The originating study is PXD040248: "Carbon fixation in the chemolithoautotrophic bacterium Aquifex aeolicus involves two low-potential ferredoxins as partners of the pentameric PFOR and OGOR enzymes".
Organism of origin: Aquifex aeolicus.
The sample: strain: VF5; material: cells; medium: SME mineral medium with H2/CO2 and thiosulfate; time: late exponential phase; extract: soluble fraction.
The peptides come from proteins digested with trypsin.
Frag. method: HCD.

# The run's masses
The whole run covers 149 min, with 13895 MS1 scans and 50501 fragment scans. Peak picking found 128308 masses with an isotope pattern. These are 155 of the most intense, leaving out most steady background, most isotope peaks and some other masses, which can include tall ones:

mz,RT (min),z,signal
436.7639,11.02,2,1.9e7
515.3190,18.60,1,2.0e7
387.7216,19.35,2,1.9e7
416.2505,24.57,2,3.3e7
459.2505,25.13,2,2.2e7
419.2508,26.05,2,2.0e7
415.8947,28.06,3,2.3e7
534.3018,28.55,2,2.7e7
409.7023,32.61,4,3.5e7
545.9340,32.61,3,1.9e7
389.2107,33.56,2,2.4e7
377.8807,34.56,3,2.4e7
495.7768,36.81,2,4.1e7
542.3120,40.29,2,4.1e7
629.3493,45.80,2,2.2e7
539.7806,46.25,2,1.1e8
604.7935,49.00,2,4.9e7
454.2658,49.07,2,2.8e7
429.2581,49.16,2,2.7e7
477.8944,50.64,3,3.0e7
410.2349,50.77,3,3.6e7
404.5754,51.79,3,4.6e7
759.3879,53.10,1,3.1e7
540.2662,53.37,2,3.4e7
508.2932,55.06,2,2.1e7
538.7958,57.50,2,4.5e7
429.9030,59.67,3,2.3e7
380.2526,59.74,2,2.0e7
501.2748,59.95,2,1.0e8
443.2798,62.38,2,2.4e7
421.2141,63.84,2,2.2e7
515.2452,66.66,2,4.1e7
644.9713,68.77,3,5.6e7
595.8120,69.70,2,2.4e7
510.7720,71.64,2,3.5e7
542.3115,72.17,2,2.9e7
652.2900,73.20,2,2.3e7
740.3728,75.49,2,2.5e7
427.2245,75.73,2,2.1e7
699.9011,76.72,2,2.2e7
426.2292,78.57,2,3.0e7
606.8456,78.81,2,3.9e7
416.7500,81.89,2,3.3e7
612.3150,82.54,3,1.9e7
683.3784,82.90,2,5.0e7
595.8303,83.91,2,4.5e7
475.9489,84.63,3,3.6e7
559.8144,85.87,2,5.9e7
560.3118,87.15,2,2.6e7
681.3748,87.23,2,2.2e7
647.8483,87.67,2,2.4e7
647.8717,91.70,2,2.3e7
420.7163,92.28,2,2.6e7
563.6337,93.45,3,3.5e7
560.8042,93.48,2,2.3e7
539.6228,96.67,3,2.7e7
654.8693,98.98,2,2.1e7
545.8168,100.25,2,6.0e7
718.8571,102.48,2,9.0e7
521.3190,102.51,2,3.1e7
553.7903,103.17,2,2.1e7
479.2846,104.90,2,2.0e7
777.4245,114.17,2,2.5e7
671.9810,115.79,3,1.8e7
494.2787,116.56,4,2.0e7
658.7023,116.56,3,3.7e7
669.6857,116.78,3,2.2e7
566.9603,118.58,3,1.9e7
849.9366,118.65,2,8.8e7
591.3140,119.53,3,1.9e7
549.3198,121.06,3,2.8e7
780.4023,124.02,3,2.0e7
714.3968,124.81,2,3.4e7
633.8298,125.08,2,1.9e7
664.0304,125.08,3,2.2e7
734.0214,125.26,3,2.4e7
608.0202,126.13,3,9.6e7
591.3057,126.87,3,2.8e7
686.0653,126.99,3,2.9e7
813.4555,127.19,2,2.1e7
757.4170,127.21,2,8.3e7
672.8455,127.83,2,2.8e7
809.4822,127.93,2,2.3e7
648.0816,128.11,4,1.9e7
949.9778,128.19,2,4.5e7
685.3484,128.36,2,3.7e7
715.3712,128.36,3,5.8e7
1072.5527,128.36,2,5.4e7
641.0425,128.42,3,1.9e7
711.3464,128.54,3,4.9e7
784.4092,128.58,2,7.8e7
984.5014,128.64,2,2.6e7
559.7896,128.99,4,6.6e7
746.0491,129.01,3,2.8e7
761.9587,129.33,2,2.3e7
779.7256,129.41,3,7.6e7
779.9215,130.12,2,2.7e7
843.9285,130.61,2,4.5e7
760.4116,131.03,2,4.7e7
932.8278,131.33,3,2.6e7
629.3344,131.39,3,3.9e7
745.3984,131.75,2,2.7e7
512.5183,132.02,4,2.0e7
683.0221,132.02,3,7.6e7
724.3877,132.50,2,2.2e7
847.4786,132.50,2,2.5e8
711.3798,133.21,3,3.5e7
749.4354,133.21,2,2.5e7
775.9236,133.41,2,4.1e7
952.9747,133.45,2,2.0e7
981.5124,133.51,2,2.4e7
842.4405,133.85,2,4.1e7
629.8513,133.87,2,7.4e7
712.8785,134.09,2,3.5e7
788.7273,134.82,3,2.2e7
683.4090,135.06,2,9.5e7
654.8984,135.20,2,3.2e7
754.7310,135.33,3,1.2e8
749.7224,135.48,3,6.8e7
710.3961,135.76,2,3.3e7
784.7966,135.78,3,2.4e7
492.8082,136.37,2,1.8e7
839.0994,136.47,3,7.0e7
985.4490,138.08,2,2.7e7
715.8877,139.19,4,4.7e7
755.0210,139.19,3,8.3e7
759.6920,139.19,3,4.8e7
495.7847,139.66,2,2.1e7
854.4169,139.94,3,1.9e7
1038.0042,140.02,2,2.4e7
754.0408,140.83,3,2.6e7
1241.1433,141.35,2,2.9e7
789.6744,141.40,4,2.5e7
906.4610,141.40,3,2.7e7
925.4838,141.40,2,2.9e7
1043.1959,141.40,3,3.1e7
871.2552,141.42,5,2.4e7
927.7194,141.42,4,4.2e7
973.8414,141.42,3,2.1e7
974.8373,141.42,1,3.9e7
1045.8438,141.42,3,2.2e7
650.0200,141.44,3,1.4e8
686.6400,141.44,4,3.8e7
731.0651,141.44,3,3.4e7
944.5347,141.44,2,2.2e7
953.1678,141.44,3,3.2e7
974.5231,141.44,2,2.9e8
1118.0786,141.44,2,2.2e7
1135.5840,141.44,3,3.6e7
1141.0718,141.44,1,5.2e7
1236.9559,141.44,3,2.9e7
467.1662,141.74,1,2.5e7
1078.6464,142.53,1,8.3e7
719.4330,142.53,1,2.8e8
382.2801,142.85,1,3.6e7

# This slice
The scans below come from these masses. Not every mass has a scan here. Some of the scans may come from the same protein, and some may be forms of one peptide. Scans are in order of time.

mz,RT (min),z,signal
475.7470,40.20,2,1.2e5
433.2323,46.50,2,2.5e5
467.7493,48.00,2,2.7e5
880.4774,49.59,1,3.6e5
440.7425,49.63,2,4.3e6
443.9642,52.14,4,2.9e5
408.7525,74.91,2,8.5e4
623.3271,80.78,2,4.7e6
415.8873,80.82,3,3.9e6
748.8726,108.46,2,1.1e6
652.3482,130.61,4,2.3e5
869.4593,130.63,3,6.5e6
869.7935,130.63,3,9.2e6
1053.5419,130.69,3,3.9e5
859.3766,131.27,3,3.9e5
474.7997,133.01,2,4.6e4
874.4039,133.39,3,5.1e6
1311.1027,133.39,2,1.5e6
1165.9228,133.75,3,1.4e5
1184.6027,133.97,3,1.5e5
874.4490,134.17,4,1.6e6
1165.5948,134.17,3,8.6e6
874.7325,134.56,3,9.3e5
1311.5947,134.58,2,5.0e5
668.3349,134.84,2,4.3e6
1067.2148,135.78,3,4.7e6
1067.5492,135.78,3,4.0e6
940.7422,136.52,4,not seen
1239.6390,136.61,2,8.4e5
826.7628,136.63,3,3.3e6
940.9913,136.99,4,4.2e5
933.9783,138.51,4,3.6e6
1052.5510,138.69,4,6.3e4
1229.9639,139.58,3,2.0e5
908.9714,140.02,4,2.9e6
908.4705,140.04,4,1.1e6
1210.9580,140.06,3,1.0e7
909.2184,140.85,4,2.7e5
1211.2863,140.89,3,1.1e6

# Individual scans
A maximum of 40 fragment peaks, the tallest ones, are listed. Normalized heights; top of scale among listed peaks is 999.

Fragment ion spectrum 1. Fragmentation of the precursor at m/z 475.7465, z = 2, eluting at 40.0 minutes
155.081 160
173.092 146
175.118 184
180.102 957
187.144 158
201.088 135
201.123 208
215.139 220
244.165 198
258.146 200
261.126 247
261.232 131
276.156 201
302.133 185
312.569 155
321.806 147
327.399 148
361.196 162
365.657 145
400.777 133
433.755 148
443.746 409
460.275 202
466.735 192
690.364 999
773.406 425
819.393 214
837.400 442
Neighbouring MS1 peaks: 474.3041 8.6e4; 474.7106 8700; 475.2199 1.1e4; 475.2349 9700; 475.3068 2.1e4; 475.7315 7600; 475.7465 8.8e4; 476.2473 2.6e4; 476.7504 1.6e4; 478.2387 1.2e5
Peak assignments: y2 +EK 276.156; y4 +AL 460.275; y6 +TE 690.364; y7 +M(+15.99) 837.400; b2 +IM(+15.99) 261.126; y2-H2O 258.146; y7-CH4SO 773.406; y7-H2O 819.393; p-CH4SO++ 443.746; int. TEA 302.133
Proposed sequence: IM(+15.99)TEALEK [99%]

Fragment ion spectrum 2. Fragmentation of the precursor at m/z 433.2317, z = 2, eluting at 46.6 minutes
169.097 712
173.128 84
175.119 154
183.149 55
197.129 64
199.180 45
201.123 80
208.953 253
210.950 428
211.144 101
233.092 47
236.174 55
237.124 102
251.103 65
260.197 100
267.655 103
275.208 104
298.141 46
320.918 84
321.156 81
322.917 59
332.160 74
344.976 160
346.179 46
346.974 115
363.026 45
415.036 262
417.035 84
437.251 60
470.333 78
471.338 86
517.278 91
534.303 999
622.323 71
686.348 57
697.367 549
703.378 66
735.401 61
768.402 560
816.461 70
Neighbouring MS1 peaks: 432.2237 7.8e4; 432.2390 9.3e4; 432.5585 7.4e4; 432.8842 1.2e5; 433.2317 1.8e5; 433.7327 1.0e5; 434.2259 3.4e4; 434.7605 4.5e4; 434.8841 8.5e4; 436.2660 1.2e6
Peak assignments: y1 +R 175.119; y3 +VY 437.251; y4 +P 534.303; y4++ 267.655; y5 +Y 697.367; y6 +A 768.402; b2 +PA 169.097; b3 +Y 332.160; y2-NH3 321.156; y4-NH3 517.278; int. PV 197.129
Proposed sequence: PAYPVYR [99%]

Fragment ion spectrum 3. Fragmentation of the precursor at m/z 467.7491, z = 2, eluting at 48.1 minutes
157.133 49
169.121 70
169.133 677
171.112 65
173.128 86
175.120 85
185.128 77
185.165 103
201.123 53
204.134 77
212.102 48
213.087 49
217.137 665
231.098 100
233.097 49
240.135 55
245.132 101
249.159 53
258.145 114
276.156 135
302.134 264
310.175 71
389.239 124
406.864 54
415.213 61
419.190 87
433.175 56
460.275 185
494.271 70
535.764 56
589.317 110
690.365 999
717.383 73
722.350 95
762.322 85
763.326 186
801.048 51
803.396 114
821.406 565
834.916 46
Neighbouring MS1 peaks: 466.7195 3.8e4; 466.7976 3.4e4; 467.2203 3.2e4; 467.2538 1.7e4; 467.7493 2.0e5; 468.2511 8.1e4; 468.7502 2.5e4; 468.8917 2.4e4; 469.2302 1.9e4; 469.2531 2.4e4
Against scan 1, the neutral mass is about 15.99 Da lighter. Shared peaks include scan 1's y2, y4 and y6. Shifted by that mass: scan 1's b2 to 245.132, y7 to 821.406.
Peak assignments: y2 +EK 276.156; y3 +L 389.239; y4 +A 460.275; y5 +E 589.317; y6 +T 690.365; y7 +M 821.406; b2 +IM 245.132; y2-H2O 258.145; y7-H2O 803.396; a2 217.137; int. AL-CO 157.133; int. AL 185.128; int. TE-H2O 213.087; int. TE 231.098; int. TEA 302.134; int. MTEA 433.175
Proposed sequence: IMTEALEK [99%]

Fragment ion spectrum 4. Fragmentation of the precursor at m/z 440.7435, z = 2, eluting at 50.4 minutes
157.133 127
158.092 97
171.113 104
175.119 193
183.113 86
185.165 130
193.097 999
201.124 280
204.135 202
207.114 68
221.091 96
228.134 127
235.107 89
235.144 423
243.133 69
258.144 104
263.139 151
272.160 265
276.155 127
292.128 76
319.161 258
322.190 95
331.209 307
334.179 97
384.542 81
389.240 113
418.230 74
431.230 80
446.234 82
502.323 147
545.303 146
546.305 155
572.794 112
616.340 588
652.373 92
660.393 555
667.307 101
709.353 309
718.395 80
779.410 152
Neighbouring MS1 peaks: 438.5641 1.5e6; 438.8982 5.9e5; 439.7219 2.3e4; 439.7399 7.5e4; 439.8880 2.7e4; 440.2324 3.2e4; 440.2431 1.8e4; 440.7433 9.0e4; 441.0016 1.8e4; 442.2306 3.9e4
Peak assignments: y1 +R 175.119; y3 +VG 331.209; y4 +D 446.234; y5 +V 545.303; y6 +A 616.340; y7 +Y 779.410; b2 +VY 263.139; b3 +A 334.179; y1-NH3 158.092; a2 235.144; p-NH3++ 431.230; y5 isotope 546.305
Proposed sequence: VYAVDVGR selected as M+2 [99%]

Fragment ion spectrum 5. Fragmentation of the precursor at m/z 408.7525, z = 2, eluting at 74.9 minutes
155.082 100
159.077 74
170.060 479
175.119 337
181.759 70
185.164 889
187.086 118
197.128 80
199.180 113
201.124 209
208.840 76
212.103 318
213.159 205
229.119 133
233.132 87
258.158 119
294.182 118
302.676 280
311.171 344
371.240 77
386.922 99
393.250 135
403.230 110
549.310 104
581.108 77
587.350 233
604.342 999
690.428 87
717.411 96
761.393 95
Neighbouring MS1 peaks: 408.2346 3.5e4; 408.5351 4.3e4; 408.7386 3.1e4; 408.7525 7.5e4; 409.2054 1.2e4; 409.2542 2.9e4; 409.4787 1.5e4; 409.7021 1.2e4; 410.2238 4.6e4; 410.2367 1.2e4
Peak assignments: no assignments
Proposed sequence: unidentified

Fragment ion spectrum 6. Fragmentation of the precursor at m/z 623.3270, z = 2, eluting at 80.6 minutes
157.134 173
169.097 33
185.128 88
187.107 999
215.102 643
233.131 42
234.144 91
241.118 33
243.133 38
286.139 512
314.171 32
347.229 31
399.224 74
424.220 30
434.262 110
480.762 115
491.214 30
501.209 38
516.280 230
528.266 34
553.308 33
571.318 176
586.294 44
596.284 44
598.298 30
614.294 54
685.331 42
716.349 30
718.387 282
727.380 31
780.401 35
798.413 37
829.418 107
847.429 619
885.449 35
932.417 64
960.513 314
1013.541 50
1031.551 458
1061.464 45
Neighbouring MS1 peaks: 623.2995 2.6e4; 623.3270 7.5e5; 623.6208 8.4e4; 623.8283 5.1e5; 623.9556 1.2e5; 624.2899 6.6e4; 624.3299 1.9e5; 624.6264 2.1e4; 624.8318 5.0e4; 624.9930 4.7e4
Peak assignments: y2 +SK 234.144; y3 +L 347.229; y4 +S 434.262; y5 +H 571.318; y6 +F 718.387; y7 +E 847.429; y7++ 424.220; y8 +I 960.513; y8++ 480.762; y9 +A 1031.551; y9++ 516.280; b2 +DV 215.102; b3 +A 286.139; b4 +I 399.224; b5 +E 528.266; y5-H2O 553.308; y7-H2O 829.418; y9-H2O 1013.541; a2 187.107; int. AI-CO 157.134; int. AI 185.128; int. IE 243.133; int. AIE 314.171; int. EFHS 501.209
Proposed sequence: DVAIEFHSLSK [99%]

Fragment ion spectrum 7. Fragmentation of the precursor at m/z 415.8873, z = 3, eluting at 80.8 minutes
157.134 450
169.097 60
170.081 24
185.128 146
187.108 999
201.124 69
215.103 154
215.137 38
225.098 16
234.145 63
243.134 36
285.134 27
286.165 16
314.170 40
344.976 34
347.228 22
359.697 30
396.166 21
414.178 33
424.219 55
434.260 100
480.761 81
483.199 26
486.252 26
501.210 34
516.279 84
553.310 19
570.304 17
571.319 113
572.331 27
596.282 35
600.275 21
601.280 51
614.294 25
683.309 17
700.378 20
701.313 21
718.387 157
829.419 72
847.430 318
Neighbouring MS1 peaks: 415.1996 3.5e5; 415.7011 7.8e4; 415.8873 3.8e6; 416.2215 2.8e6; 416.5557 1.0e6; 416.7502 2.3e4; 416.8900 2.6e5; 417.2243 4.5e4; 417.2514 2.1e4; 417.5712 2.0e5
Same neutral mass as scan 6, in a different charge state and at about the same time. Recurring here: that scan's y3, y4, y5, y6, y7, y7++, y8++ and y9++.
Peak assignments: y2 +SK 234.145; y3 +L 347.228; y4 +S 434.260; y5 +H 571.319; y5++ 286.165; y6 +F 718.387; y6++ 359.697; y7 +E 847.430; y7++ 424.219; y8++ +I 480.761; y9++ +A 516.279; b2 +DV 215.103; y5-H2O 553.310; y6-H2O 700.378; y7-H2O 829.419; a2 187.108; int. AI-CO 157.134; int. AI 185.128; int. SL 201.124; int. IE-CO 215.137; int. HS 225.098; int. IE 243.134; int. FH 285.134; int. AIE 314.170; int. EFH-H2O 396.166; int. EFH 414.178; int. EFHS 501.210
Proposed sequence: DVAIEFHSLSK [99%]

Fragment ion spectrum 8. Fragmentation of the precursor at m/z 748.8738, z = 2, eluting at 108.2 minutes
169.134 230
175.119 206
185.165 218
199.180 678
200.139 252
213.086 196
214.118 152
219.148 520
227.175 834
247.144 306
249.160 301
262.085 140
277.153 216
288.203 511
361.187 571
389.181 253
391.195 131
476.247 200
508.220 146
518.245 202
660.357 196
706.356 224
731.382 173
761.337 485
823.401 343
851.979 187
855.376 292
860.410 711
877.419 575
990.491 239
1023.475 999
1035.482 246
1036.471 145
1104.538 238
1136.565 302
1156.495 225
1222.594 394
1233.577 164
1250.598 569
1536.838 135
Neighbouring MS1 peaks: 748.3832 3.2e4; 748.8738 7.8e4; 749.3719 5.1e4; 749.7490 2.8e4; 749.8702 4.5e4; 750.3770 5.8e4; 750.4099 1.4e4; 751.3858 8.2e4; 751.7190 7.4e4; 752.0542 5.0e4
Peak assignments: y1 +R 175.119; y7 860.410; y8 +Y 1023.475; y9 +L 1136.565; y10 +N 1250.598; b2 +FV 247.144; b3 +N 361.187; y10-NH3 1233.577; a2 219.148; int. NLY 391.195
Proposed sequence: FVNLYLNDEDVR [90%]

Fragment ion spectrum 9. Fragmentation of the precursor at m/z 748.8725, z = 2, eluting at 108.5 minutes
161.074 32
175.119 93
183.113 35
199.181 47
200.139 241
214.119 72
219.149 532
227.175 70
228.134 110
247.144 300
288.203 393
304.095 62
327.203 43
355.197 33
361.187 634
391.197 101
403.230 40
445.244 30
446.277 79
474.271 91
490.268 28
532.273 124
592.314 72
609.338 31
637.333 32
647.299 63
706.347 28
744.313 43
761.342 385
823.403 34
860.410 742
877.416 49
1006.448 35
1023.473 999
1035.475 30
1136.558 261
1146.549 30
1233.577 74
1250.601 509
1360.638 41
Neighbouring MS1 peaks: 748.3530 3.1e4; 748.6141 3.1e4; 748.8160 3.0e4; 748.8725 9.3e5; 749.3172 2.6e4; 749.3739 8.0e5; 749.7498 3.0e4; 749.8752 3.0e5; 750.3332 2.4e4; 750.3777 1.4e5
The same precursor as scan 8 and at about the same time. The peaks in common include scan 8's b2, b3, y1, y7, y8, y9 and y10.
Peak assignments: y1 +R 175.119; y7 860.410; y8 +Y 1023.473; y9 +L 1136.558; y10 +N 1250.601; b2 +FV 247.144; b3 +N 361.187; b4 +L 474.271; b5 +Y 637.333; y8-NH3 1006.448; y10-NH3 1233.577; a2 219.149; a4 446.277; a5 609.338; int. NL-CO 200.139; int. VN 214.119; int. NL 228.134; int. VNL 327.203; int. NLY 391.197; int. VNLY 490.268
Proposed sequence: FVNLYLNDEDVR [90%]

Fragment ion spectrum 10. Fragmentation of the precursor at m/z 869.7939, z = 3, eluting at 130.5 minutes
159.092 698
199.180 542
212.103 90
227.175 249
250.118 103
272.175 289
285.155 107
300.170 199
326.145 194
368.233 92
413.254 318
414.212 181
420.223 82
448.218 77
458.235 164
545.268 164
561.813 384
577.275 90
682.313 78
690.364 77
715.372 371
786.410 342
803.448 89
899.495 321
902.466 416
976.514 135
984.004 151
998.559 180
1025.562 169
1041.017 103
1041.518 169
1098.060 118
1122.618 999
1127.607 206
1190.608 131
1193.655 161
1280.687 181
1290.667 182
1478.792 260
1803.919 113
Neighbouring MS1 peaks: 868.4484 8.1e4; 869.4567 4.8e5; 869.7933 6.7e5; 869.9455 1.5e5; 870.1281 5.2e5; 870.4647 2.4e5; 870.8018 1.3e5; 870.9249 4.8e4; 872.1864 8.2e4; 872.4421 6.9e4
Peak assignments: y8 1025.562; y9 +P 1122.618; y9++ 561.813; y10 +A 1193.655; y11 +S 1280.687; y13 +PT 1478.792; y16 +PNN 1803.919; y16++ 902.466; y17++ +Y 984.004; y18++ +N 1041.017; y20++ +WI 1190.608; b2 +II 227.175; b3 +W 413.254; b6 +INY 803.448; b6-NH3 786.410; a2 199.180; int. PN 212.103; int. IW-CO 272.175; int. IW 300.170; int. PNN 326.145; int. WIN 414.212; int. WINY 577.275; W immonium 159.092; y18++ isotope 1041.518
Proposed sequence: IIWINYPNNPTSAPPTLEFYKK selected as M+1 [90%]

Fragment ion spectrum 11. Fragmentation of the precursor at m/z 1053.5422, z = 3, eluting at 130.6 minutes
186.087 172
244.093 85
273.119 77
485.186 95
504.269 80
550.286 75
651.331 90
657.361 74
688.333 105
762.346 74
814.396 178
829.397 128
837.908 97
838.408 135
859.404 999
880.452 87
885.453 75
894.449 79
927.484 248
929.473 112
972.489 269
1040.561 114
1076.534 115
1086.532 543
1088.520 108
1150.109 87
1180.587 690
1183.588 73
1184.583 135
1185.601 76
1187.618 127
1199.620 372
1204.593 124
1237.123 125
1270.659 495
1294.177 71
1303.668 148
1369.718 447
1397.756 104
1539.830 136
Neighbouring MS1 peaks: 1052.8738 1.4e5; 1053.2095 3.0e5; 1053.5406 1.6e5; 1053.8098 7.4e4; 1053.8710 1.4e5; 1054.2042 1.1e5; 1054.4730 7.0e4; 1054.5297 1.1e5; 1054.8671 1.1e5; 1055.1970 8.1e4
Peak assignments: y4 504.269; y6 +EE 762.346; y7 +P 859.404; y8 +L 972.489; y9 +N 1086.532; y10 +L 1199.620; y11 +A 1270.659; y12 +V 1369.718; y14 +GI 1539.830; y17++ +QDA 927.484; b6 657.361; b9 +SGQ 929.473; b10 +F 1076.534; b12 +GA 1204.593; b13 +V 1303.668; b17++ 837.908; b18++ +I 894.449; b17-NH3++ 829.397; b18-H2O++ 885.453; int. GQ 186.087; int. QD 244.093; int. SGQ 273.119; int. PEEE 485.186; b17++ isotope 838.408
Proposed sequence: VKTNVDSGQFGAVQDAGIVALNLPEEEVEK selected as M+2 [99%]

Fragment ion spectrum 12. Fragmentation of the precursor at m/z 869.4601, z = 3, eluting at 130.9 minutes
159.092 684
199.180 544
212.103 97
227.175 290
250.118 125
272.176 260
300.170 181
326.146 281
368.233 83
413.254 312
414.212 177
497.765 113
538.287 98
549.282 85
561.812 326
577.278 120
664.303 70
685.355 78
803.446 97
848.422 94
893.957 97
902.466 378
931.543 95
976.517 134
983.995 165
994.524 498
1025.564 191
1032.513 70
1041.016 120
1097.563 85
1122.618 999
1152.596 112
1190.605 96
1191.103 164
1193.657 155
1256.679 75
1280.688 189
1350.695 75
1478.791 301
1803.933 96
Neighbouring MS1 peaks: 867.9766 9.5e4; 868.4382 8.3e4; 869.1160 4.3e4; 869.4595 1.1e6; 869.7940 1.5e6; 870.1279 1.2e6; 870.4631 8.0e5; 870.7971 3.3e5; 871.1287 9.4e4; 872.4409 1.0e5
Peak assignments: y8 1025.564; y9 +P 1122.618; y9++ 561.812; y10 +A 1193.657; y11 +S 1280.688; y13 +PT 1478.791; y16 +PNN 1803.933; y16++ 902.466; y17++ +Y 983.995; y18++ +N 1041.016; y19++ +I 1097.563; y20++ +W 1190.605; b2 +II 227.175; b3 +W 413.254; b6 +INY 803.446; y16-NH3++ 893.957; y18-NH3++ 1032.513; a2 199.180; int. PN 212.103; int. IW-CO 272.176; int. IW 300.170; int. PNN 326.146; int. WIN 414.212; int. PPTLE 538.287; int. WINY 577.278; int. PPTLEF 685.355; W immonium 159.092; y20++ isotope 1191.103
Proposed sequence: IIWINYPNNPTSAPPTLEFYKK [90%]

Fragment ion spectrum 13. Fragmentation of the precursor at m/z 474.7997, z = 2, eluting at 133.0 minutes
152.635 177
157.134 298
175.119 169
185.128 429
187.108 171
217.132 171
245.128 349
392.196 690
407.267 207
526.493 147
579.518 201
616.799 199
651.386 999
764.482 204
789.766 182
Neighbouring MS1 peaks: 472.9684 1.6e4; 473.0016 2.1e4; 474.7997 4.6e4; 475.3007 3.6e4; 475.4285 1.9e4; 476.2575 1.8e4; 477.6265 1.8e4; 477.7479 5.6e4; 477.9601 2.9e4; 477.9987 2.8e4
Peak assignments: y3 +FLK 407.267; y5 +PF 651.386; y6 +I 764.482; b2 +LA 185.128; a2 157.134; int. PF-CO 217.132; int. PF 245.128; int. PFF 392.196
Proposed sequence: LAIPFFLK [90%]

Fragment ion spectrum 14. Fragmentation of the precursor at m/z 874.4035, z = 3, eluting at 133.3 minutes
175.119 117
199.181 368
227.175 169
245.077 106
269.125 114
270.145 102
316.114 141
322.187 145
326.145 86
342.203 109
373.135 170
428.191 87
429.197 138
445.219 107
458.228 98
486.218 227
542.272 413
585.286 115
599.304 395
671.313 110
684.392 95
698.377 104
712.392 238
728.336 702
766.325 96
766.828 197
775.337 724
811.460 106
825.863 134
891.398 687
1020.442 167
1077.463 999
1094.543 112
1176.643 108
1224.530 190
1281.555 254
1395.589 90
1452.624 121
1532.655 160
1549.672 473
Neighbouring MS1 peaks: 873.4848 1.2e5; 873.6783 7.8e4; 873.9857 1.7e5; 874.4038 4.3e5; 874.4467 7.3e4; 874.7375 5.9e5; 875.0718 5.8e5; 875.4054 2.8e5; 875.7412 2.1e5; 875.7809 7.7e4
Peak assignments: y1 +R 175.119; y2 +F 322.187; y5 +EGY 671.313; y6 +G 728.336; y7 +Y 891.398; y8 +E 1020.442; y9 +G 1077.463; y10 +F 1224.530; y11 +G 1281.555; y12 +N 1395.589; y13 +G 1452.624; y14 +P 1549.672; y14++ 775.337; y15++ +T 825.863; b2 +LI 227.175; b3 +D 342.203; b6 +EAG 599.304; b7 +I 712.392; b8 +V 811.460; y14-NH3 1532.655; y14-NH3++ 766.828; a2 199.181; a7 684.392; int. DE 245.077; int. PGN 269.125; int. DEA 316.114; int. PGNG 326.145; int. DEAG 373.135; int. IDEA 429.197
Proposed sequence: LIDEAGIVC(+57.02)TPGNGFGEYGEGYFR [99%]

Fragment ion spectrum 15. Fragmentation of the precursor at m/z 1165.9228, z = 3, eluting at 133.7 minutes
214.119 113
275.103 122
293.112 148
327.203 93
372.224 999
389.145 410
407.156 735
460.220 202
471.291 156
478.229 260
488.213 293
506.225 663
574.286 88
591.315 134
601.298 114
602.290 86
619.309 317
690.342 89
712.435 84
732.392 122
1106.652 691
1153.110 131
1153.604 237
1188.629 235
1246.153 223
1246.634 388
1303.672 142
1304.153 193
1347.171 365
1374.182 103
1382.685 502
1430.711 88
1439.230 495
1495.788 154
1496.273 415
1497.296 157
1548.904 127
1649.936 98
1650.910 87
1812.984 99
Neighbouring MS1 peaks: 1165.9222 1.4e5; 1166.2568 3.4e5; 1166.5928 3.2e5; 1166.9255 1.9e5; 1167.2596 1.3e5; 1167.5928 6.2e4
Peak assignments: y4 372.224; y5 +V 471.291; y7 +LQ 712.435; y11 1106.652; y16 1649.936; y17 +Y 1812.984; y21++ 1153.110; y22++ +A 1188.629; y23++ +N(+0.98) 1246.153; y25++ +SD 1347.171; y26++ +A 1382.685; y27++ +I 1439.230; y28++ +I 1495.788; b2 +EY 293.112; b3 +N 407.156; b4 +V 506.225; b5 +I 619.309; b6 +I 732.392; y26-NH3++ 1374.182; y27-NH3++ 1430.711; b2-H2O 275.103; b3-H2O 389.145; b4-H2O 488.213; b5-H2O 601.298; b5-NH3 602.290; a4 478.229; a5 591.315; int. NV 214.119; int. NVI 327.203; y21++ isotope 1153.604
Proposed sequence: EYNVIIASDN(+0.98)AYSEIYTGQEKPPSILQVPGAK [98%]

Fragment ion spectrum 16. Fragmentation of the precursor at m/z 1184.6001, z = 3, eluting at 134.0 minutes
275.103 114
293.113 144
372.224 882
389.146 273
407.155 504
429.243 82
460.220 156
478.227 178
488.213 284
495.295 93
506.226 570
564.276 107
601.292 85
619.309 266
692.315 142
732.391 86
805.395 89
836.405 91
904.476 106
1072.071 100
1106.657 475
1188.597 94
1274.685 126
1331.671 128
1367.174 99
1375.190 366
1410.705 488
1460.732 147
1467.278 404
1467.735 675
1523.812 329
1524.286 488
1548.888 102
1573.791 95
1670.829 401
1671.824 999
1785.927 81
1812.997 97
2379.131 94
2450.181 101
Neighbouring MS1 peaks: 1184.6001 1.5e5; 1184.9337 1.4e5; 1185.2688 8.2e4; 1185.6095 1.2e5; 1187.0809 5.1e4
Peak assignments: y4 372.224; y11 1106.657; y15 1548.888; y17 +YT 1812.997; y24++ 1331.671; y25++ +S 1375.190; y26++ +A 1410.705; b2 +EY 293.113; b3 +N 407.155; b4 +V 506.226; b5 +I 619.309; b6 +I 732.391; b2-H2O 275.103; b3-H2O 389.146; b4-H2O 488.213; b5-H2O 601.292; a4 478.227
Proposed sequence: EYNVIIASD(+57.02)NAYSEIYTGQEKPPSILQVPGAK [20%]; alternatively EYNVIIASDNAYSE(+57.02)IYTGQEKPPSILQVPGAK [15%]
Same sequence; the site is what is uncertain.

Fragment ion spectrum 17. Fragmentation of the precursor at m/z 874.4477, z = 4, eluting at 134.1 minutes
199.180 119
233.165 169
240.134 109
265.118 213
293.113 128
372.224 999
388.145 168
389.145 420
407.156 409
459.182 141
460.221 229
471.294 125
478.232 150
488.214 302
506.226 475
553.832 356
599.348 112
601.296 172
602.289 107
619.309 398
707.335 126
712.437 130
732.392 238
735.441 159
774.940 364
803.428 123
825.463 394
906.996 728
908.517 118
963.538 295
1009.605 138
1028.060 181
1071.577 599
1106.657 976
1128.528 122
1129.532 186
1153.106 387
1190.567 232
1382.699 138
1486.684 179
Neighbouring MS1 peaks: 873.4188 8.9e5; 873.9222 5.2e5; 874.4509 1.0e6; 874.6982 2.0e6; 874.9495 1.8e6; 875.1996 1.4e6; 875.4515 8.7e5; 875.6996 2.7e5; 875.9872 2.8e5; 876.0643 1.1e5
Relative to scan 15, the neutral mass is about 0.98 Da lighter. The peaks in common include that scan's b4, b5, b6, y4, y5, y7, y11 and y21++.
Peak assignments: y4 372.224; y5 +V 471.294; y6 +Q 599.348; y7 +L 712.437; y10 +PSI 1009.605; y11 +P 1106.657; y11++ 553.832; y15++ 774.940; y16++ +T 825.463; y17++ +Y 906.996; y18++ +I 963.538; y19++ +E 1028.060; y20++ +S 1071.577; y21++ +Y 1153.106; b2 +EY 293.113; b3 +N 407.156; b4 +V 506.226; b5 +I 619.309; b6 +I 732.392; b7 +A 803.428; b11 1190.567; b3-H2O 389.145; b4-H2O 488.214; b5-H2O 601.296; a2 265.118; a4 478.232; int. ASDN 388.145
Proposed sequence: EYNVIIASDNAYSEIYTGQEKPPSILQVPGAK [99%]

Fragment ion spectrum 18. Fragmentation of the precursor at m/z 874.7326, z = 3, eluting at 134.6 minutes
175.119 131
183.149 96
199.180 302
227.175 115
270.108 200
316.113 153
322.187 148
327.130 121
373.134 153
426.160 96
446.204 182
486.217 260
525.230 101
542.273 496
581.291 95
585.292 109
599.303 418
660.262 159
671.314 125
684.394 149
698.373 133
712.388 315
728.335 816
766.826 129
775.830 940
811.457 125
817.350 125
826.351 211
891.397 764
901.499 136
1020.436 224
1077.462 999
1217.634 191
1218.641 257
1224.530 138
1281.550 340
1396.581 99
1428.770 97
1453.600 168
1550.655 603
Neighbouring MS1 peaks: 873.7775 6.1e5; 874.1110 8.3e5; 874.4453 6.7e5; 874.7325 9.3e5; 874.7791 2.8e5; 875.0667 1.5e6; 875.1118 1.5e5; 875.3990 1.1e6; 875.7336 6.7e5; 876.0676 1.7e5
Relative to scan 14, this peptide measures about 0.99 Da heavier. Shared peaks include scan 14's y2, y5, y6, y7, y8, y9, y10 and y11. Shifted by that mass, divided by the ion's charge: that scan's y12 to 1396.581, y13 to 1453.600, y14 to 1550.655, y14++ to 775.830, y15++ to 826.351.
Peak assignments: y1 +R 175.119; y2 +F 322.187; y5 +EGY 671.314; y6 +G 728.335; y7 +Y 891.397; y7++ 446.204; y8 +E 1020.436; y9 +G 1077.462; y10 +F 1224.530; y11 +G 1281.550; y12 +N(+0.98) 1396.581; y13 +G 1453.600; y14 +P 1550.655; y14++ 775.830; y15++ +T 826.351; b2 +LI 227.175; b6 599.303; b7 +I 712.388; b8 +V 811.457; y14-H2O++ 766.826; y15-H2O++ 817.350; b6-H2O 581.291; a2 199.180; a7 684.394; int. PGN(+0.98) 270.108; int. DEA 316.113; int. PGN(+0.98)G 327.130; int. DEAG 373.134
Proposed sequence: LIDEAGIVC(+57.02)TPGN(+0.98)GFGEYGEGYFR [98%]

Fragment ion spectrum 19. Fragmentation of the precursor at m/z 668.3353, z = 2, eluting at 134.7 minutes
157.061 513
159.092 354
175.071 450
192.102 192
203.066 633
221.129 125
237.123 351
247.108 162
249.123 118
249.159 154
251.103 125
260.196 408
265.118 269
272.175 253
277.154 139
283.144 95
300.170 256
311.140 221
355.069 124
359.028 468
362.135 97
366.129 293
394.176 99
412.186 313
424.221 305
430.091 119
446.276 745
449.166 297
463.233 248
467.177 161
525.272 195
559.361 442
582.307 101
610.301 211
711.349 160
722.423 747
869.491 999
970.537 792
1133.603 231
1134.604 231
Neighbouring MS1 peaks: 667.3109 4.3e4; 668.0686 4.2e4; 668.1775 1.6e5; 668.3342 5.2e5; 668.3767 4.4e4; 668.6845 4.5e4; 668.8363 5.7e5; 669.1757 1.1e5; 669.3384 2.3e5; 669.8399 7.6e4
Peak assignments: y2 +IK 260.196; y3 +W 446.276; y4 +L 559.361; y5 +Y 722.423; y6 +F 869.491; y7 +T 970.537; y8 +Y 1133.603; b2 +SD 203.066; b3 +Y 366.129; b4 +T 467.177; b4-H2O 449.166; a2 175.071; int. TF-CO 221.129; int. YT-CO 237.123; int. YT-H2O 247.108; int. TF 249.123; int. YL-CO 249.159; int. YT 265.118; int. LW-CO 272.175; int. YL 277.154; int. FY-CO 283.144; int. LW 300.170; int. FY 311.140; int. YTF-H2O 394.176; int. YTF 412.186; int. FYL 424.221; int. YLW 463.233; int. TFYL 525.272; int. FYLW 610.301; W immonium 159.092; y8 isotope 1134.604
Proposed sequence: SDYTFYLWIK [99%]

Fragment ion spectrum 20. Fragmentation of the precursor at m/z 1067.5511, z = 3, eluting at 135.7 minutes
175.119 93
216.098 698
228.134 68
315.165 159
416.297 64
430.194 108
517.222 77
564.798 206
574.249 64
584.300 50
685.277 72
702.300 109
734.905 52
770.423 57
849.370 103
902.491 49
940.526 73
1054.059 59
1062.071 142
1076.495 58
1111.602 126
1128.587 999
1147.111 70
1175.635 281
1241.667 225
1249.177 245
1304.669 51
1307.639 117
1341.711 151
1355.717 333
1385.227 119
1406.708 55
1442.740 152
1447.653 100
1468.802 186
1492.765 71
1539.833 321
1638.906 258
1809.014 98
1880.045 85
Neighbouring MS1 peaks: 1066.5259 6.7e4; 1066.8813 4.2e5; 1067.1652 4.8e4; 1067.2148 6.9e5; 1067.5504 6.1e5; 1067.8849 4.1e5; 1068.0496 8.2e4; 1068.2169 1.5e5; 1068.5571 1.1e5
Peak assignments: y1 +R 175.119; y3 +KI 416.297; y7 902.491; y9 +PE 1128.587; y9++ 564.798; y10 +L 1241.667; y11 +N 1355.717; y12 +L 1468.802; y12++ 734.905; y13 +A 1539.833; y13++ 770.423; y14 +V 1638.906; y16 +GI 1809.014; y17 +A 1880.045; y17++ 940.526; y19++ +QD 1062.071; y20++ +V 1111.602; y21++ +A 1147.111; y22++ +G 1175.635; y23++ +F 1249.177; y25++ +GQ 1341.711; y26++ +S 1385.227; y27++ +D 1442.740; b2 +TN 216.098; b3 +V 315.165; b4 +D 430.194; b5 +S 517.222; b6 +G 574.249; b7 +Q 702.300; b8 +F 849.370; b11 +GAV 1076.495; b15 1447.653; y24-NH3++ 1304.669; b7-NH3 685.277; int. VQ 228.134
Proposed sequence: TNVDSGQFGAVQDAGIVALNLPEEEVEKIR selected as M+2 [99%]

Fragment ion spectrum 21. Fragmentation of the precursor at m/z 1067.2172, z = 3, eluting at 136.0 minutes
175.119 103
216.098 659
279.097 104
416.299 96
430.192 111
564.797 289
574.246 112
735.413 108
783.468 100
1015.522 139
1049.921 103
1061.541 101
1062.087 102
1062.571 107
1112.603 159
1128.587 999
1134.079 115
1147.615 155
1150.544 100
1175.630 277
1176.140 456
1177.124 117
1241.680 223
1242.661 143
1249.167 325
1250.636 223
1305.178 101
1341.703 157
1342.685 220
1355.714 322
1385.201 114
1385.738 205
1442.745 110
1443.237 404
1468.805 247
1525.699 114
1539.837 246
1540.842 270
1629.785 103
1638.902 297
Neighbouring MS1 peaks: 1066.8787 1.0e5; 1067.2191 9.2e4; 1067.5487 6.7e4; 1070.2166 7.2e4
Peak assignments: y1 +R 175.119; y3 +KI 416.299; y9 1128.587; y9++ 564.797; y10 +L 1241.680; y11 +N 1355.714; y12 +L 1468.805; y13 +A 1539.837; y14 +V 1638.902; y22++ 1175.630; y23++ +F 1249.167; y25++ +GQ 1341.703; y27++ +DS 1442.745; b2 +TN 216.098; b4 +VD 430.192; b6 +SG 574.246; y22++ isotope 1176.140; y27++ isotope 1443.237; y13 isotope 1540.842
Proposed sequence: TNVDSGQFGAVQDAGIVALNLPEEEVEKIR selected as M+1 [99%]

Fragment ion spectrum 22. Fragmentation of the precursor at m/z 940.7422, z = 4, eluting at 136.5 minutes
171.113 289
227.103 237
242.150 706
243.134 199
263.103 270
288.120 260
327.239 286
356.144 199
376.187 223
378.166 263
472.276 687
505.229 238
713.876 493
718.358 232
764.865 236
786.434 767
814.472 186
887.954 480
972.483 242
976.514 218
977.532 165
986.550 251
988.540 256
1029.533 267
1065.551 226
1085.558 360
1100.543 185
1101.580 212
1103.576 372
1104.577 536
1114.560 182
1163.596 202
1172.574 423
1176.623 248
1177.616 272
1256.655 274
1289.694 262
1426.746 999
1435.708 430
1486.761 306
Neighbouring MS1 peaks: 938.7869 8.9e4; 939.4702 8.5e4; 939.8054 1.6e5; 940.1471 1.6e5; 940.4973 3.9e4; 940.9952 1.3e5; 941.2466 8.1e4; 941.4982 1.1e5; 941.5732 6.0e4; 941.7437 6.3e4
Peak assignments: y7 786.434; y9 +SI 986.550; y10 +D 1101.580; y13 +PDL 1426.746; y13++ 713.876; y22++ 1256.655; y26++ 1486.761; b2 +IG 171.113; b3 +A 242.150; int. N(+0.98)FL 376.187
Proposed sequence: IGAIFAGGTPYTVPLKEENN(+0.98)FLPDLDSIPEDVAKK [30%]; alternatively IGAIFAGGTPYTVPLKEEN(+0.98)NFLPDLDSIPEDVAKK [25%]

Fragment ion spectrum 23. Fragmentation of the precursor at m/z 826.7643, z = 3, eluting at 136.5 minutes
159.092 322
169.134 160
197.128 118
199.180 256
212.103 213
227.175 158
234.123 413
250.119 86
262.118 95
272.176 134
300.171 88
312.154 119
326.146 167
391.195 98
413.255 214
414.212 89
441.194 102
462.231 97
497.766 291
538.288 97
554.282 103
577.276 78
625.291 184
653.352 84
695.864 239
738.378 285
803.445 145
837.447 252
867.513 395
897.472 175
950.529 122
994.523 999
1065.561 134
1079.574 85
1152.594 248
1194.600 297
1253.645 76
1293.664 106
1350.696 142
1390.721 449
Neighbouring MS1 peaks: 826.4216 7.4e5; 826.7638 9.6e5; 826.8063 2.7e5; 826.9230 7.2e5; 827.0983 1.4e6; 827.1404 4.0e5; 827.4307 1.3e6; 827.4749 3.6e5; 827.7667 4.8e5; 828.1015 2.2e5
Against scan 12, this peptide measures about 128.09 Da lighter. Recurring here: scan 12's b2, b3 and b6. Moved by the same mass, divided by the ion's charge: that scan's y8 to 897.472 (y7 here), y9 to 994.523 (y8 here), y9++ to 497.766 (y8++ here), y10 to 1065.561 (y9 here), y11 to 1152.594 (y10 here).
Peak assignments: y7 897.472; y8 +P 994.523; y8++ 497.766; y9 +A 1065.561; y10 +S 1152.594; y11 +T 1253.645; y12 +P 1350.696; b2 +II 227.175; b3 +W 413.255; b6 +INY 803.445; a2 199.180; int. PNN 326.146; int. WIN 414.212; int. PPTLE 538.288; int. WINY 577.276; W immonium 159.092
Proposed sequence: IIWINYPNNPTSAPPTLEFYK [90%]
Likely interfering peptide: NFPVDELVLYASER (2+), giving b2 262.118; y3 391.195; y4 462.231; y5 625.291; y6 738.378; y7 837.447; y8 950.529; y9 1079.574; y10 1194.600; y11 1293.664; y12 1390.721

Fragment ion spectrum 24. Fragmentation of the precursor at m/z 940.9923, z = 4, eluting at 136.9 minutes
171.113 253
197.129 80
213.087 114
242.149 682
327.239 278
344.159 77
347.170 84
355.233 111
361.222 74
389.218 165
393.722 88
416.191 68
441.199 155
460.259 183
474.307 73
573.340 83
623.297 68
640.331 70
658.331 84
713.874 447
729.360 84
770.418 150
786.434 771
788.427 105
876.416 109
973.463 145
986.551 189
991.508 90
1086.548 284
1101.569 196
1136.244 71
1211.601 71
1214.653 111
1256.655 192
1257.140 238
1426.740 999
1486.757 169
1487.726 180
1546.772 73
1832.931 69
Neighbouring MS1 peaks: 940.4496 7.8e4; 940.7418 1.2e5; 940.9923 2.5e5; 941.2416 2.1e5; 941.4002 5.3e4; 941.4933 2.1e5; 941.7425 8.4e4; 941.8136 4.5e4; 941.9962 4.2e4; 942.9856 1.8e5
Peak assignments: y7 786.434; y7++ 393.722; y9 +SI 986.551; y10 +D 1101.569; y11 +L 1214.653; y13 +PD 1426.740; y13++ 713.874; y14++ +L 770.418; y22++ 1256.655; y26++ 1486.757; y26+++ 991.508; b2 +IG 171.113; b3 +A 242.149; b4 +I 355.233; b6 +FA 573.340; b9 +GGT 788.427; a4 327.239; int. VP 197.129; int. PD 213.087; int. GAIF 389.218; int. PDLD 441.199; int. PEDVAK 640.331
Proposed sequence: IGAIFAGGTPYTVPLKEEN(+0.98)NFLPDLDSIPEDVAKK selected as M+1 [45%]; alternatively IGAIFAGGTPYTVPLKEENN(+0.98)FLPDLDSIPEDVAKK selected as M+1 [45%]

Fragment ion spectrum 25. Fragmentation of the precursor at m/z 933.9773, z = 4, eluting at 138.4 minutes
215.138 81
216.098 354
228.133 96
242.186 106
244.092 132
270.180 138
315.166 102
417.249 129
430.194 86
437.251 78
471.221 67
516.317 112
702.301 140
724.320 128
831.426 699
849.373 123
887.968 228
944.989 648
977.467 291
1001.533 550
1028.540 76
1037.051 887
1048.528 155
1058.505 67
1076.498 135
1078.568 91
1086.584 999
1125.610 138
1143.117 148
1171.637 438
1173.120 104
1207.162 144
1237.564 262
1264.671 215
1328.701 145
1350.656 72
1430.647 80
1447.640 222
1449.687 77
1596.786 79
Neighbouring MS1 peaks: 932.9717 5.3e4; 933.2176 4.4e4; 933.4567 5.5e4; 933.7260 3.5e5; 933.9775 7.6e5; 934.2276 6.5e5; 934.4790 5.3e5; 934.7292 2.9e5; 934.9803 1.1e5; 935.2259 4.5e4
Peak assignments: y3 +VYR 437.251; y13++ 831.426; y14++ +L 887.968; y15++ +N 944.989; y16++ +L 1001.533; y17++ +A 1037.051; y18++ +V 1086.584; y19++ +I 1143.117; y20++ +G 1171.637; y21++ +A 1207.162; y22++ +D 1264.671; y23++ +Q 1328.701; b2 +TN 216.098; b3 +V 315.166; b4 +D 430.194; b7 +SGQ 702.301; b8 +F 849.373; b11 +GAV 1076.498; b15 1447.640; y17-NH3++ 1028.540; int. VQ 228.133; int. KI 242.186; int. QD 244.092; int. GIV 270.180
Proposed sequence: TNVDSGQFGAVQDAGIVALNLPEEEVEKIRDVYR selected as M+1 [99%]

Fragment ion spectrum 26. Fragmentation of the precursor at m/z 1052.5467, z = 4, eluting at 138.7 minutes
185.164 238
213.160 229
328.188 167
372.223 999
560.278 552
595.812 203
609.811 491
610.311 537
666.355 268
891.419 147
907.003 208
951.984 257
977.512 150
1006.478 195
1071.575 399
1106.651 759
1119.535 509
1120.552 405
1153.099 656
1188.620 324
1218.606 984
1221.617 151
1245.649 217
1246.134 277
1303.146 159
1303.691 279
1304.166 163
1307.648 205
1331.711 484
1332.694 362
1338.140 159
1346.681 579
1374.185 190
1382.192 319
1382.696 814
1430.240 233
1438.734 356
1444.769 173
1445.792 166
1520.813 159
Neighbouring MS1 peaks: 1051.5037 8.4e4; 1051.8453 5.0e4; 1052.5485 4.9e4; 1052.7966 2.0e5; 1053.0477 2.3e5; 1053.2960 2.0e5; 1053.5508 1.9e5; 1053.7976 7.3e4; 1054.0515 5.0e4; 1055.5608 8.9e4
Compared with scan 17, the neutral mass is about 712.40 Da heavier. The peaks in common include scan 17's y4, y11, y17++, y20++ and y21++. Moved by the same mass: scan 17's b3 to 1119.535 (b9 here), b4 to 1218.606 (b10 here), b5 to 1331.711 (b11 here), b6 to 1444.769 (b12 here).
Peak assignments: y4 372.223; y11 1106.651; y17++ 907.003; y20++ +SEI 1071.575; y21++ +Y 1153.099; y22++ +A 1188.620; y23++ +N 1245.649; y24++ +D 1303.146; y25++ +S 1346.681; y26++ +A 1382.192; y27++ +I 1438.734; b2 +LV 213.160; b3 +D 328.188; b9 1119.535; b9++ 560.278; b10 +V 1218.606; b10++ 609.811; b11 +I 1331.711; b11++ 666.355; b12 +I 1444.769; b17++ 951.984; y25-NH3++ 1338.140; y27-NH3++ 1430.240; a2 185.164; b10++ isotope 610.311; y26++ isotope 1382.696
Proposed sequence: LVDWAKEYNVIIASDNAYSEIYTGQEKPPSILQVPGAK [90%]

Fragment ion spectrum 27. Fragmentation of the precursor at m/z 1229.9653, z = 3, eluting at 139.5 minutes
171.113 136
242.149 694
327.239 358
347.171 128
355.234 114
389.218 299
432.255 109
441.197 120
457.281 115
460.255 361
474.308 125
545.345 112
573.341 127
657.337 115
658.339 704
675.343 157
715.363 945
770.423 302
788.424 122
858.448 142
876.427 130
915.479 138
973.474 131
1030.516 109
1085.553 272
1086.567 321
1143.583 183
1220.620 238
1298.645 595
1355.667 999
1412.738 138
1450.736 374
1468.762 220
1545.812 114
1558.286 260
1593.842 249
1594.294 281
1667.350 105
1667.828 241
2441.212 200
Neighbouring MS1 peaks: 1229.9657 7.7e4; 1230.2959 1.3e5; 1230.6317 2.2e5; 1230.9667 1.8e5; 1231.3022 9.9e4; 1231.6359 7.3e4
Peak assignments: y6 715.363; y8 +SI 915.479; y9 +D 1030.516; y10 +L 1143.583; y12 +PD 1355.667; y13 +L 1468.762; y21++ 1220.620; y25++ 1450.736; y28++ +GGT 1558.286; y30++ +FA 1667.350; b2 +IG 171.113; b3 +A 242.149; b4 +I 355.234; b6 +FA 573.341; b9 +GGT 788.424; b9-H2O 770.423; a4 327.239; a6 545.345; int. GAIF 389.218; int. PDLD 441.197
Proposed sequence: IGAIFAGGTPYTVPLKEENNFLPDLDSIPED(+57.02)VAK [15%]; alternatively IGAIFAGGTPYTVPLKEENNFLPDLDSIPE(+57.02)DVAK [10%]; alternatively IGAIFAGGTPYTVPLKEENNFLPD(+57.02)LDSIPEDVAK [10%]
Same sequence; the site is what is uncertain.

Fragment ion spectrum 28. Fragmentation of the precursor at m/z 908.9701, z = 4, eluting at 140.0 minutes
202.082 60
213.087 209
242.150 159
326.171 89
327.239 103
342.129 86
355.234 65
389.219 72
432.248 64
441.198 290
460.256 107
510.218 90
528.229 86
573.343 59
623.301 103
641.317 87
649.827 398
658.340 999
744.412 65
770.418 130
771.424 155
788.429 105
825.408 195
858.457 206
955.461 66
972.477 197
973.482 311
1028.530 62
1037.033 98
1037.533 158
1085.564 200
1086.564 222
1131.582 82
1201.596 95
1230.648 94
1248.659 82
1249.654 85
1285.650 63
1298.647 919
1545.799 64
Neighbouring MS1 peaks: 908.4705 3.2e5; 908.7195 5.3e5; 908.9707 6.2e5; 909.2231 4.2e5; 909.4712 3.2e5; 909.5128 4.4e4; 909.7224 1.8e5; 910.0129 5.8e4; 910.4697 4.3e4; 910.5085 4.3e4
Peak assignments: y4 432.248; y6 +PE 658.340; y7 +I 771.424; y8 +S 858.457; y9 +D 973.482; y10 +L 1086.564; y11 +D 1201.596; y12 +P 1298.647; y12++ 649.827; b3 +IGA 242.150; b4 +I 355.234; b6 +FA 573.343; b9 +GGT 788.429; b13 1248.659; b20++ 1037.033; y6-NH3 641.317; b9-H2O 770.418; b12-H2O 1131.582; b13-H2O 1230.648; b20-NH3++ 1028.530; a4 327.239; int. PD 213.087; int. LPD 326.171; int. PED 342.129; int. GAIF 389.219; int. PDLD 441.198; int. PDLDS 528.229; b20++ isotope 1037.533; b13 isotope 1249.654
Proposed sequence: IGAIFAGGTPYTVPLKEENNFLPDLDSIPEDVAK selected as M+2 [80%]; alternatively IGAIFAGGTPYTVPLKEENN(+0.98)FLPDLDSIPEDVAK selected as M+1 [5%]
Either deamidation, or the instrument picked a heavier isotope.

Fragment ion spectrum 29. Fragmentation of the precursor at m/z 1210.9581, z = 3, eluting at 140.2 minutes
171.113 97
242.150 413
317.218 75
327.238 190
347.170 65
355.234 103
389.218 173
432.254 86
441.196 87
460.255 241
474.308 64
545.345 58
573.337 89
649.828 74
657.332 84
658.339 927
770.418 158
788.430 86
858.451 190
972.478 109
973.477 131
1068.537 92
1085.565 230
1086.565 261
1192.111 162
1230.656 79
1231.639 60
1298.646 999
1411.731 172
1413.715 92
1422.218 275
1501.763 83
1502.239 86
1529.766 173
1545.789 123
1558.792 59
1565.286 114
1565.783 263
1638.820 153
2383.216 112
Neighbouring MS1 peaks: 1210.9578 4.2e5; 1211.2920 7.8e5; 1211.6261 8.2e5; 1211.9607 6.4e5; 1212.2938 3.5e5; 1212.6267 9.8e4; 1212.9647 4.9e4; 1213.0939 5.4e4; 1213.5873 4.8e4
Peak assignments: y3 +VAK 317.218; y6 +PED 658.339; y8 +SI 858.451; y9 +D 973.477; y10 +L 1086.565; y12 +PD 1298.646; y12++ 649.828; y13 +L 1411.731; y14 +F 1558.792; y21 2383.216; y21++ 1192.111; y25++ 1422.218; y28++ +GGT 1529.766; y29++ +A 1565.286; y30++ +F 1638.820; b2 +IG 171.113; b3 +A 242.150; b4 +I 355.234; b6 +FA 573.337; b9 +GGT 788.430; y25-NH3++ 1413.715; b9-H2O 770.418; b13-H2O 1230.656; a4 327.238; a6 545.345; int. GAIF 389.218; int. PDLD 441.196; y29++ isotope 1565.783
Proposed sequence: IGAIFAGGTPYTVPLKEENNFLPDLDSIPEDVAK [90%]

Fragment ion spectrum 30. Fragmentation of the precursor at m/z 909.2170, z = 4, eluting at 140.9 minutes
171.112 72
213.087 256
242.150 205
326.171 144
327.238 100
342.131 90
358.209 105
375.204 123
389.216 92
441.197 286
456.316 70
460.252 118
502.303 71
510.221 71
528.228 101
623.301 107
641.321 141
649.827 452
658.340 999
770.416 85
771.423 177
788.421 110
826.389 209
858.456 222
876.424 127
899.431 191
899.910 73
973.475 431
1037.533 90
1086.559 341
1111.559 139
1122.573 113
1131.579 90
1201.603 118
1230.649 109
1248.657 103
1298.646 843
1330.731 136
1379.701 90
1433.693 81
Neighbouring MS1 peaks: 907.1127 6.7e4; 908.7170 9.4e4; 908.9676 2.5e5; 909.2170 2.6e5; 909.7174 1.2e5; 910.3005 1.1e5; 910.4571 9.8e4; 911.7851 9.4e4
Peak assignments: y6 658.340; y7 +I 771.423; y8 +S 858.456; y9 +D 973.475; y10 +L 1086.559; y11 +D 1201.603; y12 +P 1298.646; y12++ 649.827; b2 +IG 171.112; b3 +A 242.150; b5 +IF 502.303; b9 788.421; b13 1248.657; b20++ 1037.533; y6-NH3 641.321; b9-H2O 770.416; b12-H2O 1131.579; b13-H2O 1230.649; int. PD 213.087; int. LPD 326.171; int. PED 342.131; int. FLP 358.209; int. GAIF 389.216; int. PDLD 441.197; int. PDLDS 528.228
Proposed sequence: IGAIFAGGTPYTVPLKEENN(+0.98)FLPDLDSIPEDVAK selected as M+2 [50%]; alternatively IGAIFAGGTPYTVPLKEEN(+0.98)NFLPDLDSIPEDVAK selected as M+2 [40%]

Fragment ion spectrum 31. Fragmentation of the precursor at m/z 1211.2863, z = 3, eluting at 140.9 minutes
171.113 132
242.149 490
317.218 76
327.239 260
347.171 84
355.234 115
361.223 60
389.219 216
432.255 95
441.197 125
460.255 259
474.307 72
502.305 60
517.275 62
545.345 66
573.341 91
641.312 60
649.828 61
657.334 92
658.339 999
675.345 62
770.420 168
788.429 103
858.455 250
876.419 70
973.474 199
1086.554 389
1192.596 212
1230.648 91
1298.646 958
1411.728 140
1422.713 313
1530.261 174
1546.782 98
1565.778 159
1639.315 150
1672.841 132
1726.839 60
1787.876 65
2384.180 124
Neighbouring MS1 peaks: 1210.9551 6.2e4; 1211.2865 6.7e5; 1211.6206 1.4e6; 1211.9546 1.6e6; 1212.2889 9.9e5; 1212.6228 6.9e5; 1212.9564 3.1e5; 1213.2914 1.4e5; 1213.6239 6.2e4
Compared with scan 29, the neutral mass is about 0.98 Da heavier. Shared peaks include that scan's b9, y3, y6, y8, y9, y12, y12++ and y13. Moved by the same mass, divided by the ion's charge: that scan's y21 to 2384.180, y21++ to 1192.596, y25++ to 1422.713, y28++ to 1530.261, y29++ to 1565.778.
Peak assignments: y3 +VAK 317.218; y6 +PED 658.339; y8 +SI 858.455; y9 +D 973.474; y12 +PDL 1298.646; y12++ 649.828; y13 +L 1411.728; y15 +NF 1672.841; y16 +N(+0.98) 1787.876; y21 2384.180; y21++ 1192.596; y25++ 1422.713; y28++ +GGT 1530.261; y29++ +A 1565.778; y30++ +F 1639.315; b2 +IG 171.113; b3 +A 242.149; b4 +I 355.234; b5 +F 502.305; b6 +A 573.341; b9 +GGT 788.429; y6-NH3 641.312; b9-H2O 770.420; b13-H2O 1230.648; a4 327.239; a5 474.307; a6 545.345; int. GAIF 389.219; int. PDLD 441.197
Proposed sequence: IGAIFAGGTPYTVPLKEEN(+0.98)NFLPDLDSIPEDVAK [80%]; alternatively IGAIFAGGTPYTVPLKEENN(+0.98)FLPDLDSIPEDVAK [10%]
Same sequence; the site is what is uncertain.

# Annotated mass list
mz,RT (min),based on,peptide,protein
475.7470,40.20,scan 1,IM(+15.99)TEALEK,dapL
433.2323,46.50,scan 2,PAYPVYR,dapL
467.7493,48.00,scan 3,IMTEALEK,dapL
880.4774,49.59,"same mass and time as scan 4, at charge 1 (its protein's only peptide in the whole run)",VYAVDVGR selected as M+2,tly (rests on one peptide)
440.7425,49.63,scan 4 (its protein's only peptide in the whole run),VYAVDVGR selected as M+2,tly (rests on one peptide)
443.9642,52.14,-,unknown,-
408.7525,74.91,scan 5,unknown,-
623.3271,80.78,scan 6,DVAIEFHSLSK,dapL
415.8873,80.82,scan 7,DVAIEFHSLSK,dapL
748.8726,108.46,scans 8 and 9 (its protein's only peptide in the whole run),FVNLYLNDEDVR,MoaD/ThiS family protein (A0A7C5L6Q2) (rests on one peptide)
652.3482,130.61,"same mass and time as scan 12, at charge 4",IIWINYPNNPTSAPPTLEFYKK,dapL
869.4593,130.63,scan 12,IIWINYPNNPTSAPPTLEFYKK,dapL
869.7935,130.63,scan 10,IIWINYPNNPTSAPPTLEFYKK selected as M+1,dapL
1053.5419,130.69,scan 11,VKTNVDSGQFGAVQDAGIVALNLPEEEVEK selected as M+2,dapL
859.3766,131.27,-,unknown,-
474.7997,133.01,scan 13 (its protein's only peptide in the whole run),LAIPFFLK,DUF4214 domain-containing protein (O67172) (rests on one peptide)
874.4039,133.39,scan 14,LIDEAGIVC(+57.02)TPGNGFGEYGEGYFR,dapL
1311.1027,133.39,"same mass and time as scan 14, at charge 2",LIDEAGIVC(+57.02)TPGNGFGEYGEGYFR,dapL
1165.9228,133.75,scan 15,EYNVIIASDN(+0.98)AYSEIYTGQEKPPSILQVPGAK,dapL
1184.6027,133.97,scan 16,EYNVIIASD(+57.02)NAYSEIYTGQEKPPSILQVPGAK (only a guess),"dapL, if the peptide is right"
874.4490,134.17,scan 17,EYNVIIASDNAYSEIYTGQEKPPSILQVPGAK,dapL
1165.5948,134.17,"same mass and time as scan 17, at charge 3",EYNVIIASDNAYSEIYTGQEKPPSILQVPGAK,dapL
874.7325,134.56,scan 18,LIDEAGIVC(+57.02)TPGN(+0.98)GFGEYGEGYFR,dapL
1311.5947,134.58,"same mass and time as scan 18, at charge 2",LIDEAGIVC(+57.02)TPGN(+0.98)GFGEYGEGYFR,dapL
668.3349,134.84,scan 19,SDYTFYLWIK,dapL
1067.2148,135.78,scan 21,TNVDSGQFGAVQDAGIVALNLPEEEVEKIR selected as M+1,dapL
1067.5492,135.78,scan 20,TNVDSGQFGAVQDAGIVALNLPEEEVEKIR selected as M+2,dapL
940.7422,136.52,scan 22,IGAIFAGGTPYTVPLKEENN(+0.98)FLPDLDSIPEDVAKK (only a guess),"dapL, if the peptide is right"
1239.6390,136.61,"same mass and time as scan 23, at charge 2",IIWINYPNNPTSAPPTLEFYK,dapL
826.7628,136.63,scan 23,IIWINYPNNPTSAPPTLEFYK,dapL
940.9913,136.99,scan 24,IGAIFAGGTPYTVPLKEEN(+0.98)NFLPDLDSIPEDVAKK selected as M+1 (uncertain),dapL
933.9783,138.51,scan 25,TNVDSGQFGAVQDAGIVALNLPEEEVEKIRDVYR selected as M+1,dapL
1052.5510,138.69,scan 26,LVDWAKEYNVIIASDNAYSEIYTGQEKPPSILQVPGAK,dapL
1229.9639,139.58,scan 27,IGAIFAGGTPYTVPLKEENNFLPDLDSIPED(+57.02)VAK (only a guess),"dapL, if the peptide is right"
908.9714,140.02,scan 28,IGAIFAGGTPYTVPLKEENNFLPDLDSIPEDVAK selected as M+2 (uncertain),dapL
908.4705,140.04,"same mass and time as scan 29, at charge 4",IGAIFAGGTPYTVPLKEENNFLPDLDSIPEDVAK,dapL
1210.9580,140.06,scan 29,IGAIFAGGTPYTVPLKEENNFLPDLDSIPEDVAK,dapL
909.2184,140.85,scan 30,IGAIFAGGTPYTVPLKEENN(+0.98)FLPDLDSIPEDVAK selected as M+2 (uncertain),dapL
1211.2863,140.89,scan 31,IGAIFAGGTPYTVPLKEEN(+0.98)NFLPDLDSIPEDVAK (site uncertain),dapL

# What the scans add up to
- Scans 1, 2, 3, 6, 7, 10, 11, 12, 14, 15, 17, 18, 19, 20, 21, 23, 24, 25, 26, 28, 29, 30 and 31: 14 peptides of LL-diaminopimelate aminotransferase (dapL, O66630). These scans cover residues 125-166, 169-239, 264-299, 304-311, 319-328 and 342-365 of its 387 residues. Scans 16, 22 and 27 may belong here too.